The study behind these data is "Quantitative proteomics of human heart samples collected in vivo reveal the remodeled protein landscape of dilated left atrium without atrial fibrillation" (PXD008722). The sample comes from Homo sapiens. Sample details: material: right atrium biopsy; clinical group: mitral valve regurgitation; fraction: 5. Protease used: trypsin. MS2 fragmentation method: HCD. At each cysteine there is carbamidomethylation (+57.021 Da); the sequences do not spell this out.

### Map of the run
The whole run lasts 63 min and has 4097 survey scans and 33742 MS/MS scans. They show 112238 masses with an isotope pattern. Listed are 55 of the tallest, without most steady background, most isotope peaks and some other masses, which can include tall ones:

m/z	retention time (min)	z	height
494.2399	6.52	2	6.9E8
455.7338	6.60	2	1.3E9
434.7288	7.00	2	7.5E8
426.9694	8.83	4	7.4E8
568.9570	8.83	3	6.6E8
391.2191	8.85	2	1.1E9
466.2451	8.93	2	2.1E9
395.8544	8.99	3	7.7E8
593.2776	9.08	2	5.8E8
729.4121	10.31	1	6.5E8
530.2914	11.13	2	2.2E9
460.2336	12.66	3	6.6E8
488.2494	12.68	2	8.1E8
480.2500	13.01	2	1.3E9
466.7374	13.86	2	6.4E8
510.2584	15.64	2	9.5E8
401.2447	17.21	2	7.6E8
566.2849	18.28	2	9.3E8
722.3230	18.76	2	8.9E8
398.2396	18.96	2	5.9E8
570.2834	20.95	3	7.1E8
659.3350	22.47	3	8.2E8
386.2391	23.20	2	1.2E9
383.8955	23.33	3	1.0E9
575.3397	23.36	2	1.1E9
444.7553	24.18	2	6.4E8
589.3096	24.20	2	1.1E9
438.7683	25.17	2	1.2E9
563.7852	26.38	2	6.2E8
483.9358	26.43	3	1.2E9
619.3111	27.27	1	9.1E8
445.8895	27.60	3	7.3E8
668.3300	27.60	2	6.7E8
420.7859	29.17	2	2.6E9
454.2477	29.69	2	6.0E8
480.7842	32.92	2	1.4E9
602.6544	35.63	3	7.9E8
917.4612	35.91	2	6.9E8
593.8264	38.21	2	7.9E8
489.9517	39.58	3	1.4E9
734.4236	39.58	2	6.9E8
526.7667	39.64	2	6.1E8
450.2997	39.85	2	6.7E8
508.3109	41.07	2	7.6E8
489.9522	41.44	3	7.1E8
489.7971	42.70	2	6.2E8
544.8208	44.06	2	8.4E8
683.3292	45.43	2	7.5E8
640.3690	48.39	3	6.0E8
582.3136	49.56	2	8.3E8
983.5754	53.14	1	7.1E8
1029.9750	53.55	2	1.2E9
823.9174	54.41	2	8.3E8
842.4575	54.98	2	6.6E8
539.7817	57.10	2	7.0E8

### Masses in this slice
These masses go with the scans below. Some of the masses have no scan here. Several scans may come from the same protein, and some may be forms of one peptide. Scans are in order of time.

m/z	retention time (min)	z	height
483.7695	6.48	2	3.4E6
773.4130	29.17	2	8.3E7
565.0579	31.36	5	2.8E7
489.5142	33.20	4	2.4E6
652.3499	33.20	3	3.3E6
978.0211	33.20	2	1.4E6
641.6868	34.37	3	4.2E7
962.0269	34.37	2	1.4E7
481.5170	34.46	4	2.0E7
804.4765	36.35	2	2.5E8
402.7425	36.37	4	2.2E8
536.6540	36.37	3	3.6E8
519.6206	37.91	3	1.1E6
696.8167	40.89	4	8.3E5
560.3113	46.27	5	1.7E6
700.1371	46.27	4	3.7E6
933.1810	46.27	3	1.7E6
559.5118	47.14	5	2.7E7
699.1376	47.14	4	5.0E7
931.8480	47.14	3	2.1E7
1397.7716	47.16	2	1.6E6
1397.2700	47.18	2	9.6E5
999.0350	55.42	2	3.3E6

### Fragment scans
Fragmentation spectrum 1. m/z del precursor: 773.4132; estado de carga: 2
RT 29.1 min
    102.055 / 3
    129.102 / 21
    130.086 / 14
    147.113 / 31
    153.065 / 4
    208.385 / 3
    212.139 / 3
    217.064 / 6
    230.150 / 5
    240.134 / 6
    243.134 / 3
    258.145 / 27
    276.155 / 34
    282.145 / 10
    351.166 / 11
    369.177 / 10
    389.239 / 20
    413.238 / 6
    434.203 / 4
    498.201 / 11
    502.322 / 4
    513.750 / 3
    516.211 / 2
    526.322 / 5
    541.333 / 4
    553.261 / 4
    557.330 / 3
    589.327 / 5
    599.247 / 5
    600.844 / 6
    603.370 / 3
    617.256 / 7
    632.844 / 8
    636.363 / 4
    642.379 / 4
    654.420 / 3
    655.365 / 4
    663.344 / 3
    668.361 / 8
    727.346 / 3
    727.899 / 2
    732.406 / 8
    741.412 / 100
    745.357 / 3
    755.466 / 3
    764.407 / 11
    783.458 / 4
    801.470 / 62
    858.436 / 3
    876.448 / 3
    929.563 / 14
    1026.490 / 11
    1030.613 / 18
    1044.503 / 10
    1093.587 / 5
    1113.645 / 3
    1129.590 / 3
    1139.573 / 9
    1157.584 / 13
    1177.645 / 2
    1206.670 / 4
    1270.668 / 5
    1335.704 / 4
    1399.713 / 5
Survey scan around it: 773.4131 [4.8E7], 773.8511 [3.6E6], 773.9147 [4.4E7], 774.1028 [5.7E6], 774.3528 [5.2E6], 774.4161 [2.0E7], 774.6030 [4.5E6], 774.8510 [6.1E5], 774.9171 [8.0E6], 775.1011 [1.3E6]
What each peak is: 147.113: y_1 +K | 276.155: y_2 +E | 389.239: y_3 +I | 502.322: y_4 +I | 603.370: y_5 +T | 801.470: y_7 +PT | 929.563: y_8 +K | 1030.613: y_9 +T | 1177.645: y_10 +M[+15.9949] | 589.327: y_10++ | 632.844: y_11++ +S | 668.361: y_12++ +A | 282.145: b_3 +[-17.0265]-QVA | 369.177: b_4 +S | 516.211: b_5 +M[+15.9949] | 617.256: b_6 +T | 745.357: b_7 +K | 1044.503: b_10 +PTT | 1157.584: b_11 +I | 1270.668: b_12 +I | 1399.713: b_13 +E | 129.102: y_1-H2O | 130.086: y_1-NH3 | 258.145: y_2-H2O | 783.458: y_7-H2O | 1113.645: y_10-CH4SO | 557.330: y_10-CH4SO++ | 600.844: y_11-CH4SO++ | 636.363: y_12-CH4SO++ | 351.166: b_4-H2O | 498.201: b_5-H2O | 553.261: b_6-CH4SO | 599.247: b_6-H2O | 727.346: b_7-H2O | 1026.490: b_10-H2O | 513.750: b_10-H2O++ | 1093.587: b_11-CH4SO | 1139.573: b_11-H2O | 1206.670: b_12-CH4SO | 1129.590: a_11 | 741.412: p-CH4SO++ | 764.407: p-H2O++ | 212.139: int. TK-H2O | 230.150: int. TK | 243.134: int. IE | 413.238: int. PTTI | 526.322: int. PTTII | 655.365: int. PTTIIE | 102.055: imm. E
Proposed peptides:
1. [-17.0265]-QVASM[+15.9949]TKPTTIIEK, probability 99%
Protein: Fatty acid-binding protein, heart (FABP3, P05413)

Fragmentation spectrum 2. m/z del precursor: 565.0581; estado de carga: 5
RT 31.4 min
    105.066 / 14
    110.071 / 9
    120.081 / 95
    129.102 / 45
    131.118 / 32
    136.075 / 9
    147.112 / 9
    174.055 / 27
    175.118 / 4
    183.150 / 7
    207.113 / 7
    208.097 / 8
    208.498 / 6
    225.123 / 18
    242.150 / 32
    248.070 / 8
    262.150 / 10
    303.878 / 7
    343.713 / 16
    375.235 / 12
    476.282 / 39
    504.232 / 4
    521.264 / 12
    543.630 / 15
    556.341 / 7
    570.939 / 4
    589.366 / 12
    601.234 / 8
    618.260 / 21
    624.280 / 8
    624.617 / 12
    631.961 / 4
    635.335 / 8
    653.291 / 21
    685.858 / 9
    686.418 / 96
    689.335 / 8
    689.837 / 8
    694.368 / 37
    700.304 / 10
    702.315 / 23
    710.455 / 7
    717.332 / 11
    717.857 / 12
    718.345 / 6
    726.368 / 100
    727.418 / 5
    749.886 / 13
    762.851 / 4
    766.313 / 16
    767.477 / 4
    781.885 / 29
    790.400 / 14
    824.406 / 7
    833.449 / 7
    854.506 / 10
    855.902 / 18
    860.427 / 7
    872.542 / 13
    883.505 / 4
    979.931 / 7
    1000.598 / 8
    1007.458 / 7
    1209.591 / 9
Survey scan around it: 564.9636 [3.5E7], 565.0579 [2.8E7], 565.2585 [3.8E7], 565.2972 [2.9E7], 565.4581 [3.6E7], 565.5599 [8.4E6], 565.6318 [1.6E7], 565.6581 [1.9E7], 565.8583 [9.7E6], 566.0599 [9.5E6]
What each peak is: 147.112: y_1 +K | 689.335: y_11++ | 762.851: y_12++ +M[+15.9949] | 855.902: y_14++ +SV | 570.939: y_14+++ | 624.280: y_15+++ +C | 653.291: y_16+++ +S | 702.315: y_17+++ +F | 618.260: b_5 | 717.332: b_6 +V | 129.102: y_1-H2O | 601.234: b_5-NH3 | 700.304: b_6-NH3 | 110.071: imm. H | 120.081: imm. F | 136.075: imm. Y | 624.617: y_15+++ iso1 | 689.837: y_11++ iso1
Proposed peptides:
1. W[+3.9949]QQGNVFSCSVM[+15.9949]HEALHNHYTQK, probability 40%
Protein: Immunoglobulin gamma-1 heavy chain (P0DOX5) (or a close relative), if the peptide is right

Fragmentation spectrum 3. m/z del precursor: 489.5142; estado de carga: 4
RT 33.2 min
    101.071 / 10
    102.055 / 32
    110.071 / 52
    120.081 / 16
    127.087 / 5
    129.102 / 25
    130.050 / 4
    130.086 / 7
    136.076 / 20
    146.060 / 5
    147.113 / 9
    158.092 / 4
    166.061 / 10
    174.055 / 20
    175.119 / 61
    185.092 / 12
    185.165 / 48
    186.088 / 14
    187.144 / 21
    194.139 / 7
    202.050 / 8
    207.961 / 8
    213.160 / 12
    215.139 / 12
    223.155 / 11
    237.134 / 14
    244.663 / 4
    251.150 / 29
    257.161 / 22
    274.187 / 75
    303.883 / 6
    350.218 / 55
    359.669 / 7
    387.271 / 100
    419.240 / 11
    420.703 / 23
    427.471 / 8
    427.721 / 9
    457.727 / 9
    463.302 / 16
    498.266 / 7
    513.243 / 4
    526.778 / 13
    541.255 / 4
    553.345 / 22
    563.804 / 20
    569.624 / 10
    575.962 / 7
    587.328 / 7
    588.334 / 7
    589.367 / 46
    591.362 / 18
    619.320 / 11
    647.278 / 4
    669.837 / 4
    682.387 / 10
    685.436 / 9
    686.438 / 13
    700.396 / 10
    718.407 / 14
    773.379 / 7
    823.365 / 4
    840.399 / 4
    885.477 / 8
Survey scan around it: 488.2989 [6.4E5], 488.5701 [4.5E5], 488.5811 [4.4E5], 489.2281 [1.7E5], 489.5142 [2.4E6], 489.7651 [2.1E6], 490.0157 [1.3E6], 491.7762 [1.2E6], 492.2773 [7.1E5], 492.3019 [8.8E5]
What each peak is: 175.119: y_1 +R | 274.187: y_2 +V | 387.271: y_3 +L | 194.139: y_3++ | 244.663: y_4++ +T | 589.367: y_5 +T | 718.407: y_6 +E | 213.160: b_2 +LV | 350.218: b_3 +H | 463.302: b_4 +L | 591.362: b_5 +Q | 526.778: b_8++ +KW[+31.9898]D | 619.320: b_10++ +GQ | 158.092: y_1-NH3 | 257.161: y_2-NH3 | 700.396: y_6-H2O | 885.477: y_8-H2O | 185.165: a_2 | 186.088: int. GQ | 187.144: int. TL-CO | 215.139: int. TL | 223.155: int. HL-CO | 237.134: int. VH | 251.150: int. HL | 101.071: imm. Q | 102.055: imm. E | 110.071: imm. H
Proposed peptides:
1. LVHLQKW[+31.9898]DGQETTLVR, probability 85%
Protein: Fatty acid-binding protein, heart (FABP3, P05413)

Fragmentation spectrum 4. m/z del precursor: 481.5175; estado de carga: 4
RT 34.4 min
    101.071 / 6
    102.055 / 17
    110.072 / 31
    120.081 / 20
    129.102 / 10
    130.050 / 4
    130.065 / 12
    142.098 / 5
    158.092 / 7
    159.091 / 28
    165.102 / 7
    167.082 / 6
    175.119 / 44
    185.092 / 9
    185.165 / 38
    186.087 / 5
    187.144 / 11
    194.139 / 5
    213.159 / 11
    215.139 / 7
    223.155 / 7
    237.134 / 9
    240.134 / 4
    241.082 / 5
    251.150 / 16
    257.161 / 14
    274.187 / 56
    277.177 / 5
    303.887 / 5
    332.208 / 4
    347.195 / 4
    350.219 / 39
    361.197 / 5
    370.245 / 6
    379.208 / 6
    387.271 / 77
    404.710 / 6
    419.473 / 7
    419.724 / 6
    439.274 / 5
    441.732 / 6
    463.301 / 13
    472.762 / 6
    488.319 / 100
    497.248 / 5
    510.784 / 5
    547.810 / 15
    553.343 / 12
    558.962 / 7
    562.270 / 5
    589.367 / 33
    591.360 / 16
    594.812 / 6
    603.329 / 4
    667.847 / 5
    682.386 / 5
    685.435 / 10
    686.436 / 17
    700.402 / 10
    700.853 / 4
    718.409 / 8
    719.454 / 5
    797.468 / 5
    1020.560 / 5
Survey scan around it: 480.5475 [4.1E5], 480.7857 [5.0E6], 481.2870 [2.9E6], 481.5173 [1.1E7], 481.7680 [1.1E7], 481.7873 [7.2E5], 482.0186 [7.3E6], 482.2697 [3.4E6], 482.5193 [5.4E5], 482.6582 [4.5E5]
Against scan 3, this peptide measures about 31.99 Da lighter. Recurring here: scan 3's b_4, b_5, y_1, y_2, y_3, y_3++, y_5 and y_6. Moved by the same mass, divided by the ion's charge: that scan's b_8++ to 510.784, b_10++ to 603.329.
What each peak is: 175.119: y_1 +R | 274.187: y_2 +V | 387.271: y_3 +L | 194.139: y_3++ | 488.319: y_4 +T | 589.367: y_5 +T | 718.409: y_6 +E | 213.159: b_2 +LV | 350.219: b_3 +H | 463.301: b_4 +L | 591.360: b_5 +Q | 719.454: b_6 +K | 1020.560: b_8 +WD | 510.784: b_8++ | 603.329: b_10++ +GQ | 667.847: b_11++ +E | 158.092: y_1-NH3 | 257.161: y_2-NH3 | 370.245: y_3-NH3 | 700.402: y_6-H2O | 332.208: b_3-H2O | 594.812: b_10-NH3++ | 185.165: a_2 | 186.087: int. GQ | 187.144: int. TL-CO | 215.139: int. TL | 223.155: int. HL-CO | 237.134: int. VH | 251.150: int. HL | 379.208: int. HLQ | 101.071: imm. Q | 102.055: imm. E | 110.072: imm. H | 159.091: imm. W
Proposed peptides:
1. LVHLQKWDGQETTLVR, probability 99%
Protein: Fatty acid-binding protein, heart (FABP3, P05413)

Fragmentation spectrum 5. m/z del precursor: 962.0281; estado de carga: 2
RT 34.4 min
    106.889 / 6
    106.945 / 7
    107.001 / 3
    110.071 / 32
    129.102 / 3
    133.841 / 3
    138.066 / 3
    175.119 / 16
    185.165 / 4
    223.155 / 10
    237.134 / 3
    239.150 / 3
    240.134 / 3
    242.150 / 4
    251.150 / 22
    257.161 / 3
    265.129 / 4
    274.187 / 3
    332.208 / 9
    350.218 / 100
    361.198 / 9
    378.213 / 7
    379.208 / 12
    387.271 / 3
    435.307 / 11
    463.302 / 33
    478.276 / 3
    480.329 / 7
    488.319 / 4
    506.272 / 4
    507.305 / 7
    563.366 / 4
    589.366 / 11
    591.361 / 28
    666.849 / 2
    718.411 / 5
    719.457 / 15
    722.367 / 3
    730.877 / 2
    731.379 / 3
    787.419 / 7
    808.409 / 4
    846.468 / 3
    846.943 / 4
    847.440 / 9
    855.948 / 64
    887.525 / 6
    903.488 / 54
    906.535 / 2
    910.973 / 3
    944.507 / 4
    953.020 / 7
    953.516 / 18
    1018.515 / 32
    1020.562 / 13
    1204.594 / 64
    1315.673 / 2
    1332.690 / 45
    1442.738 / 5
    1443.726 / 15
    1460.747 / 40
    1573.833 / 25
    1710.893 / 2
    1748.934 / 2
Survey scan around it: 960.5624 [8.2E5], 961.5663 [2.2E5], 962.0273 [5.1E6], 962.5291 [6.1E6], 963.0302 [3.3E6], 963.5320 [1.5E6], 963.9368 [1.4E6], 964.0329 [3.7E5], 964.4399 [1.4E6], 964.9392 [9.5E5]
Same neutral mass as scan 4, in a different charge state and at about the same time. The peaks in common include scan 4's b_6, b_8, y_1, y_2, y_3, y_4, y_5 and y_6.
What each peak is: 175.119: y_1 +R | 274.187: y_2 +V | 387.271: y_3 +L | 488.319: y_4 +T | 589.366: y_5 +T | 718.411: y_6 +E | 846.468: y_7 +Q | 903.488: y_8 +G | 1018.515: y_9 +D | 1204.594: y_10 +W | 1332.690: y_11 +K | 666.849: y_11++ | 1460.747: y_12 +Q | 730.877: y_12++ | 1573.833: y_13 +L | 787.419: y_13++ | 1710.893: y_14 +H | 855.948: y_14++ | 350.218: b_3 +LVH | 463.302: b_4 +L | 591.361: b_5 +Q | 719.457: b_6 +K | 1020.562: b_8 +WD | 1748.934: b_15 | 257.161: y_2-NH3 | 1315.673: y_11-NH3 | 1442.738: y_12-H2O | 1443.726: y_12-NH3 | 722.367: y_12-NH3++ | 846.943: y_14-H2O++ | 847.440: y_14-NH3++ | 332.208: b_3-H2O | 887.525: b_7-H2O | 185.165: a_2 | 435.307: a_4 | 563.366: a_5 | 953.020: p-H2O++ | 953.516: p-NH3++ | 223.155: int. HL-CO | 237.134: int. VH | 242.150: int. LQ | 251.150: int. HL | 379.208: int. HLQ | 478.276: int. VHLQ | 507.305: int. HLQK | 110.071: imm. H | 731.379: y_12++ iso1
Proposed peptides:
1. LVHLQKWDGQETTLVR, probability 99%
Protein: Fatty acid-binding protein, heart (FABP3, P05413)

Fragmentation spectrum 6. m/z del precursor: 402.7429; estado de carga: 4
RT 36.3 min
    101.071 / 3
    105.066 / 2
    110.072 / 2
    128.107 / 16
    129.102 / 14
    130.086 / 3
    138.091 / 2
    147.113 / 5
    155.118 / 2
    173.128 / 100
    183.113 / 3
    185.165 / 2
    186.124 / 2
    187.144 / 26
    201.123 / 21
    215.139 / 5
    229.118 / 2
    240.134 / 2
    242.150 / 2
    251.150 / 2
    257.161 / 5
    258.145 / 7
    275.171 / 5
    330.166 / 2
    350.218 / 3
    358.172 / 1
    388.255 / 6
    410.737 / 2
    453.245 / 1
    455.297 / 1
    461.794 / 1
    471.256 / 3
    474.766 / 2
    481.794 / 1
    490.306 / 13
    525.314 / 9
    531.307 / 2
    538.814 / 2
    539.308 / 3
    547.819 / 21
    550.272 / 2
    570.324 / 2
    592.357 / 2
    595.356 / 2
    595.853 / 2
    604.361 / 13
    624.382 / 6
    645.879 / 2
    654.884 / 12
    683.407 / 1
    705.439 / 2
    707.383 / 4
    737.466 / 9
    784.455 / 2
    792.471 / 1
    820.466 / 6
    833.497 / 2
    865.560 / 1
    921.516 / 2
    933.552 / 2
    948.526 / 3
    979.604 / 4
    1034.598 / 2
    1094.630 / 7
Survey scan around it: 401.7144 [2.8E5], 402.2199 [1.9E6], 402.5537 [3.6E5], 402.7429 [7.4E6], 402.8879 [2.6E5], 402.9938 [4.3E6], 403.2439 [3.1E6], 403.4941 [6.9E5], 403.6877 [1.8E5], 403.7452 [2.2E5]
What each peak is: 147.113: y_1 +K | 275.171: y_2 +Q | 138.091: y_2++ | 388.255: y_3 +L | 525.314: y_4 +H | 624.382: y_5 +V | 737.466: y_6 +L | 865.560: y_7 +K | 461.794: y_8++ +G | 979.604: y_9 +G | 490.306: y_9++ | 1094.630: y_10 +D | 547.819: y_10++ | 604.361: y_11++ +L | 654.884: y_12++ +T | 201.123: b_2 +SI | 129.102: y_1-H2O | 130.086: y_1-NH3 | 257.161: y_2-H2O | 258.145: y_2-NH3 | 481.794: y_9-NH3++ | 538.814: y_10-H2O++ | 539.308: y_10-NH3++ | 595.356: y_11-H2O++ | 595.853: y_11-NH3++ | 645.879: y_12-H2O++ | 183.113: b_2-H2O | 173.128: a_2 | 186.124: int. GK | 187.144: int. TL-CO | 215.139: int. TL | 229.118: int. LD | 242.150: int. LQ | 251.150: int. HL | 330.166: int. TLD | 350.218: int. LVH | 358.172: int. DGGK | 101.071: imm. Q | 110.072: imm. H
Proposed peptides:
1. SIVTLDGGKLVHLQK, probability 99%
Protein: Fatty acid-binding protein, heart (FABP3, P05413)

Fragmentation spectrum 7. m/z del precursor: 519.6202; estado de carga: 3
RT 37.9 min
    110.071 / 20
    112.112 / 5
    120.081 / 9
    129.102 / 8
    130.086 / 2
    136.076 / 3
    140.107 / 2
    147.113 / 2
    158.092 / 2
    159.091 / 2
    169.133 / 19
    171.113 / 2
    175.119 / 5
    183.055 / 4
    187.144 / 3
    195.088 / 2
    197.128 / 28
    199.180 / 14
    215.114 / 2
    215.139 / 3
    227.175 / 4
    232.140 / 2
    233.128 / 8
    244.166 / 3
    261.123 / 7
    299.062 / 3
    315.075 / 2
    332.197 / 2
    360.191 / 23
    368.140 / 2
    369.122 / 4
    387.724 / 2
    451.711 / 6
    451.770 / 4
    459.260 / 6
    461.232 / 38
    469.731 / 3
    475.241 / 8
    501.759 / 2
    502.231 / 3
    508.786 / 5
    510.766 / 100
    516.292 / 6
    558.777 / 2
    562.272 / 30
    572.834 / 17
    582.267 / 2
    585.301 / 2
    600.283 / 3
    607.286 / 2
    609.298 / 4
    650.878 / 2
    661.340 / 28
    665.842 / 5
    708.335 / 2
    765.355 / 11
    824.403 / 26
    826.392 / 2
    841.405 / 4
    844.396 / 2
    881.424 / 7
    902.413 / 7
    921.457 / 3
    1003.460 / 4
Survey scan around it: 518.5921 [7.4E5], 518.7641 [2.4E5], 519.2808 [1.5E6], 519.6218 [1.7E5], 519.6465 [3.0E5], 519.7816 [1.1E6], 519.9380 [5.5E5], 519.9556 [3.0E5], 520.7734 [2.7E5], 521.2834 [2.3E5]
What each peak is: none made
Proposed peptides: no reliable match

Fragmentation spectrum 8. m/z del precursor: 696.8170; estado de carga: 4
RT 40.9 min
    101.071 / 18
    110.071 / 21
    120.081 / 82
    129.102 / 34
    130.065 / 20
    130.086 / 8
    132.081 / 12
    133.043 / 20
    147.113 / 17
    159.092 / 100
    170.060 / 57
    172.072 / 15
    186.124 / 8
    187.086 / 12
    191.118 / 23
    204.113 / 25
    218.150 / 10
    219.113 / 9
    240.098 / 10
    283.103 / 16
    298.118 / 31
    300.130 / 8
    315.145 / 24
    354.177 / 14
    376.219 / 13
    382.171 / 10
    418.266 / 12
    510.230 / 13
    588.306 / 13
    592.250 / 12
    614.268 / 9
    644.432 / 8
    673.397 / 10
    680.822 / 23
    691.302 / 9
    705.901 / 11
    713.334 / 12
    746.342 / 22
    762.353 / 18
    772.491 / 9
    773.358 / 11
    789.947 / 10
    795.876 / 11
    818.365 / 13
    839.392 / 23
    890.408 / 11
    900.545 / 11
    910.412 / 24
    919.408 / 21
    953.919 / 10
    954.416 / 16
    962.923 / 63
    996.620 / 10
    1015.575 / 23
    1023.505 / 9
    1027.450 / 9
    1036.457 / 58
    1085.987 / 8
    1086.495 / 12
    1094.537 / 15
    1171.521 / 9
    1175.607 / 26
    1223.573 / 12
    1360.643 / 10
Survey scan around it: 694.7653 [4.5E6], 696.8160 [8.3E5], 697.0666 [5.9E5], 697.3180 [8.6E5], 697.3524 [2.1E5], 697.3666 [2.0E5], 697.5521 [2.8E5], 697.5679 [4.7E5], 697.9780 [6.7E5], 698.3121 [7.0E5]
What each peak is: 147.113: y_1 +K | 376.219: y_3 +TQ | 773.358: y_6 +N[-17.0265]HY | 910.412: y_7 +H | 1023.505: y_8 +L | 1094.537: y_9 +A | 1223.573: y_10 +E | 1360.643: y_11 +H | 680.822: y_11++ | 746.342: y_12++ +M | 795.876: y_13++ +V | 839.392: y_14++ +S | 919.408: y_15++ +C | 962.923: y_16++ +S | 1036.457: y_17++ +F | 691.302: y_17+++ | 1085.987: y_18++ +V | 762.353: y_19+++ +N | 1171.521: y_20++ +G | 315.145: b_2 +WQ | 614.268: b_5 +QGN | 713.334: b_6 +V | 129.102: y_1-H2O | 130.086: y_1-NH3 | 953.919: y_16-H2O++ | 954.416: y_16-NH3++ | 1027.450: y_17-H2O++ | 298.118: b_2-NH3 | 172.072: int. GN | 300.130: int. QGN | 101.071: imm. Q | 110.071: imm. H | 120.081: imm. F | 133.043: imm. C(cam) | 159.092: imm. W | 1086.495: y_18++ iso1
Proposed peptides:
1. WQQGNVFSCSVMHEALHN[-17.0265]HYTQK, probability 70%
Protein: Immunoglobulin gamma-1 heavy chain (P0DOX5) (or a close relative), if the peptide is right

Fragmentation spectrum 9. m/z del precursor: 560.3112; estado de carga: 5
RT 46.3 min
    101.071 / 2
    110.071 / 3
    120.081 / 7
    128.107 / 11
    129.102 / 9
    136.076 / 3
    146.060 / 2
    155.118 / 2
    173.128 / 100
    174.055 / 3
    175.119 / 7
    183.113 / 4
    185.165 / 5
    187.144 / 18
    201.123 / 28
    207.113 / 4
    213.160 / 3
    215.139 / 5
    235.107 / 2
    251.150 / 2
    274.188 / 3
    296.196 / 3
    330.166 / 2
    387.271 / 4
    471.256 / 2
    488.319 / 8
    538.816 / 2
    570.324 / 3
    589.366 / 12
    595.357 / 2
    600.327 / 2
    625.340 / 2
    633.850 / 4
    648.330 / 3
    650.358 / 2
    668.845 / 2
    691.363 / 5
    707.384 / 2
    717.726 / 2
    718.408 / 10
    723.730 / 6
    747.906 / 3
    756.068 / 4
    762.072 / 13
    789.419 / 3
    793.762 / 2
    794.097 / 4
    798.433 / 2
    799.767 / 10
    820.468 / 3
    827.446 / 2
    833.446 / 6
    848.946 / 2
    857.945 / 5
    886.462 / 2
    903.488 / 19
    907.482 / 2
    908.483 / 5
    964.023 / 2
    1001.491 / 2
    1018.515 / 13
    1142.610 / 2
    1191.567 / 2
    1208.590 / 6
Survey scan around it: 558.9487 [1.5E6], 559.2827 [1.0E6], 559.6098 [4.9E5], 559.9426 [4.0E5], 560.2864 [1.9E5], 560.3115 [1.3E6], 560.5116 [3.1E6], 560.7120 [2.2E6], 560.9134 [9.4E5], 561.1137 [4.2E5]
Relative to scan 5, the neutral mass is about 874.48 Da heavier. The peaks in common include that scan's y_1, y_2, y_3, y_4, y_5, y_6, y_8 and y_9.
What each peak is: 175.119: y_1 +R | 274.188: y_2 +V | 387.271: y_3 +L | 488.319: y_4 +T | 589.366: y_5 +T | 718.408: y_6 +E | 903.488: y_8 +GQ | 1018.515: y_9 +D | 1208.590: y_10 +W[+3.9949] | 668.845: y_11++ +K | 789.419: y_13++ +LQ | 857.945: y_14++ +H | 907.482: y_15++ +V | 964.023: y_16++ +L | 723.730: y_19+++ +GGK | 1142.610: y_20++ +D | 762.072: y_20+++ | 799.767: y_21+++ +L | 833.446: y_22+++ +T | 201.123: b_2 +SI | 886.462: y_8-NH3 | 1001.491: y_9-NH3 | 1191.567: y_10-NH3 | 848.946: y_14-H2O++ | 183.113: b_2-H2O | 173.128: a_2 | 185.165: int. IV-CO | 187.144: int. TL-CO | 213.160: int. IV | 215.139: int. TL | 251.150: int. HL | 330.166: int. TLD | 101.071: imm. Q | 110.071: imm. H
Proposed peptides:
1. SIVTLDGGKLVHLQKW[+3.9949]DGQETTLVR, probability 90%
Protein: Fatty acid-binding protein, heart (FABP3, P05413)

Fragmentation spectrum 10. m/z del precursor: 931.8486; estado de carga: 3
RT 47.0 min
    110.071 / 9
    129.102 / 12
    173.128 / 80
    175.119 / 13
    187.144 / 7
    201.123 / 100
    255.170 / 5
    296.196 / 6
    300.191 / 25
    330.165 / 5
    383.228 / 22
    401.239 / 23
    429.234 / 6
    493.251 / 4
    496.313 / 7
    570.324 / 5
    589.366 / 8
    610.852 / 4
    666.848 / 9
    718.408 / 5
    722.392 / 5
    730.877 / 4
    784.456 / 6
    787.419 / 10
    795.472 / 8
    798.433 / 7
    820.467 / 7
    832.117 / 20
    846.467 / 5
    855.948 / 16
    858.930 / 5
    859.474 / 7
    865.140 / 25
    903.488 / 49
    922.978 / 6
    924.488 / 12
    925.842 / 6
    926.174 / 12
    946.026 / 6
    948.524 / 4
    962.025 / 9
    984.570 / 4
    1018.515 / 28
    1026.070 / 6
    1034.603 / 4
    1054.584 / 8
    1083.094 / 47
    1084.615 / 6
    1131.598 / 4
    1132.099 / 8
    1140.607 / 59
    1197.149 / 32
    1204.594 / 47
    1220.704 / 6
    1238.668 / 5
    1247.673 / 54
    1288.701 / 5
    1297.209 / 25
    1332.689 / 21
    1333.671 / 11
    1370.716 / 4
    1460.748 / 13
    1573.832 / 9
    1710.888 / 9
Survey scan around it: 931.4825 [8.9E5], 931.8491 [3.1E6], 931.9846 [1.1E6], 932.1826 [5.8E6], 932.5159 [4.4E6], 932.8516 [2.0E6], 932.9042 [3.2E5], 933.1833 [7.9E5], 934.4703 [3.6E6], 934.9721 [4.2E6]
Relative to scan 9, this peptide measures about 4.00 Da lighter. Shared peaks include that scan's b_2, y_1, y_5, y_6, y_8 and y_9. Moved by the same mass, divided by the ion's charge: scan 9's y_10 to 1204.594, y_11++ to 666.848, y_13++ to 787.419, y_14++ to 855.948, y_16++ to 962.025.
What each peak is: 175.119: y_1 +R | 589.366: y_5 | 718.408: y_6 +E | 846.467: y_7 +Q | 903.488: y_8 +G | 1018.515: y_9 +D | 1204.594: y_10 +W | 1332.689: y_11 +K | 666.848: y_11++ | 1460.748: y_12 +Q | 730.877: y_12++ | 1573.832: y_13 +L | 787.419: y_13++ | 1710.888: y_14 +H | 855.948: y_14++ | 962.025: y_16++ +LV | 1026.070: y_17++ +K | 1054.584: y_18++ +G | 1083.094: y_19++ +G | 1140.607: y_20++ +D | 1197.149: y_21++ +L | 1247.673: y_22++ +T | 832.117: y_22+++ | 1297.209: y_23++ +V | 865.140: y_23+++ | 201.123: b_2 +SI | 300.191: b_3 +V | 401.239: b_4 +T | 984.570: b_10 | 1220.704: b_12 +VH | 610.852: b_12++ | 795.472: b_15++ +LQK | 946.026: b_17++ +WD | 1131.598: y_20-H2O++ | 1132.099: y_20-NH3++ | 1238.668: y_22-H2O++ | 1288.701: y_23-NH3++ | 383.228: b_4-H2O | 496.313: b_5-H2O | 173.128: a_2 | 925.842: p-H2O+++ | 926.174: p-NH3+++ | 330.165: int. TLD | 429.234: int. VTLD | 110.071: imm. H
Proposed peptides:
1. SIVTLDGGKLVHLQKWDGQETTLVR, probability 99%
Protein: Fatty acid-binding protein, heart (FABP3, P05413)

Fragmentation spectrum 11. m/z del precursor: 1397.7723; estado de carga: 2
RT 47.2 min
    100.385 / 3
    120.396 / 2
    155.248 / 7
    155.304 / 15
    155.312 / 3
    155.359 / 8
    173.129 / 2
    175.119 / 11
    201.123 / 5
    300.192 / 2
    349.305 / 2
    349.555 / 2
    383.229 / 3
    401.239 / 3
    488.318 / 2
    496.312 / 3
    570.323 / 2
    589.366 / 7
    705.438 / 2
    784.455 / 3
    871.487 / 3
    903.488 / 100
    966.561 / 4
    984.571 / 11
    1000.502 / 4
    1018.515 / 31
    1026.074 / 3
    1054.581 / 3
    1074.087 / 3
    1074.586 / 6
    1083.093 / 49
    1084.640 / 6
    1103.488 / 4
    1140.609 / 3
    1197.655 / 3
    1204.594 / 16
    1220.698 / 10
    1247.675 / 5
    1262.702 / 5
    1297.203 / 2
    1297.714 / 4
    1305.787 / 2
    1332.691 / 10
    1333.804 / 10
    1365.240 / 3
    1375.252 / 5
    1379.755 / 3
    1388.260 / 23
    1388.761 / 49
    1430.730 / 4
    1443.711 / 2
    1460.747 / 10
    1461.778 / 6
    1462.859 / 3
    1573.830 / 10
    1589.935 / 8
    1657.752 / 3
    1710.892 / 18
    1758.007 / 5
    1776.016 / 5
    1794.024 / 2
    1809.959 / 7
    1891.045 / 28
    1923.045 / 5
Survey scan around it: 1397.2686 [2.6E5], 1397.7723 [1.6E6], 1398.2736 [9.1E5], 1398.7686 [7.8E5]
What each peak is: 175.119: y_1 +R | 488.318: y_4 +TLV | 589.366: y_5 +T | 903.488: y_8 +GQE | 1018.515: y_9 +D | 1204.594: y_10 +W | 1332.691: y_11 +K | 1460.747: y_12 +Q | 1573.830: y_13 +L | 1710.892: y_14 +H | 1809.959: y_15 +V | 1923.045: y_16 +L | 1026.074: y_17++ +K | 1054.581: y_18++ +G | 1083.093: y_19++ +G | 1140.609: y_20++ +D | 1247.675: y_22++ +TL | 1297.203: y_23++ +V | 201.123: b_2 +SI | 300.192: b_3 +V | 401.239: b_4 +T | 871.487: b_9 | 984.571: b_10 +L | 1220.698: b_12 +VH | 1589.935: b_15 +LQK | 1776.016: b_16 +W | 1891.045: b_17 +D | 1000.502: y_9-H2O | 1443.711: y_12-NH3 | 1074.087: y_19-H2O++ | 1074.586: y_19-NH3++ | 383.229: b_4-H2O | 496.312: b_5-H2O | 966.561: b_10-H2O | 1758.007: b_16-H2O | 173.129: a_2 | 1388.260: p-H2O++ | 1388.761: p-NH3++ | 1297.714: y_23++ iso1
Proposed peptides:
1. SIVTLDGGKLVHLQKWDGQETTLVR picked at isotope +1, probability 99%
Protein: Fatty acid-binding protein, heart (FABP3, P05413)

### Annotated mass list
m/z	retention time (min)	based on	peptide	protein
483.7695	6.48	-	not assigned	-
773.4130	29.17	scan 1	[-17.0265]-QVASM[+15.9949]TKPTTIIEK	FABP3
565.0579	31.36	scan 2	W[+3.9949]QQGNVFSCSVM[+15.9949]HEALHNHYTQK (only a guess)	Immunoglobulin gamma-1 heavy chain (P0DOX5) (or a close relative), if the peptide is right
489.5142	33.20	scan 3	LVHLQKW[+31.9898]DGQETTLVR	FABP3
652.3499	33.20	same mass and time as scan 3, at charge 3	LVHLQKW[+31.9898]DGQETTLVR	FABP3
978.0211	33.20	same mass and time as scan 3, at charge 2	LVHLQKW[+31.9898]DGQETTLVR	FABP3
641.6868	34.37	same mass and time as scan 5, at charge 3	LVHLQKWDGQETTLVR	FABP3
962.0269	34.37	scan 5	LVHLQKWDGQETTLVR	FABP3
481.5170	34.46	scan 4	LVHLQKWDGQETTLVR	FABP3
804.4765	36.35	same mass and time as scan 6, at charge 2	SIVTLDGGKLVHLQK	FABP3
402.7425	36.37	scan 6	SIVTLDGGKLVHLQK	FABP3
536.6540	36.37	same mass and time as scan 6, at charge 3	SIVTLDGGKLVHLQK	FABP3
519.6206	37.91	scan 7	not assigned	-
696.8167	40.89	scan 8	WQQGNVFSCSVMHEALHN[-17.0265]HYTQK (uncertain)	Immunoglobulin gamma-1 heavy chain (P0DOX5) (or a close relative), if the peptide is right
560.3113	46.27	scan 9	SIVTLDGGKLVHLQKW[+3.9949]DGQETTLVR	FABP3
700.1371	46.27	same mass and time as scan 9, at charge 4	SIVTLDGGKLVHLQKW[+3.9949]DGQETTLVR	FABP3
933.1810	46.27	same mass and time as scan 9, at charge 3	SIVTLDGGKLVHLQKW[+3.9949]DGQETTLVR	FABP3
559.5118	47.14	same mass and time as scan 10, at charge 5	SIVTLDGGKLVHLQKWDGQETTLVR	FABP3
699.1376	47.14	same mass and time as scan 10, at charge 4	SIVTLDGGKLVHLQKWDGQETTLVR	FABP3
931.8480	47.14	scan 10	SIVTLDGGKLVHLQKWDGQETTLVR	FABP3
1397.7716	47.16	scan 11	SIVTLDGGKLVHLQKWDGQETTLVR picked at isotope +1	FABP3
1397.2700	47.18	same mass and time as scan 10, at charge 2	SIVTLDGGKLVHLQKWDGQETTLVR	FABP3
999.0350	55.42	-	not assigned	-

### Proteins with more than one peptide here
- Scans 1, 3, 4, 5, 6, 9, 10 and 11: 4 peptides of Fatty acid-binding protein, heart (FABP3, P05413). These scans cover residues 32-45 and 83-107 of its 133 residues.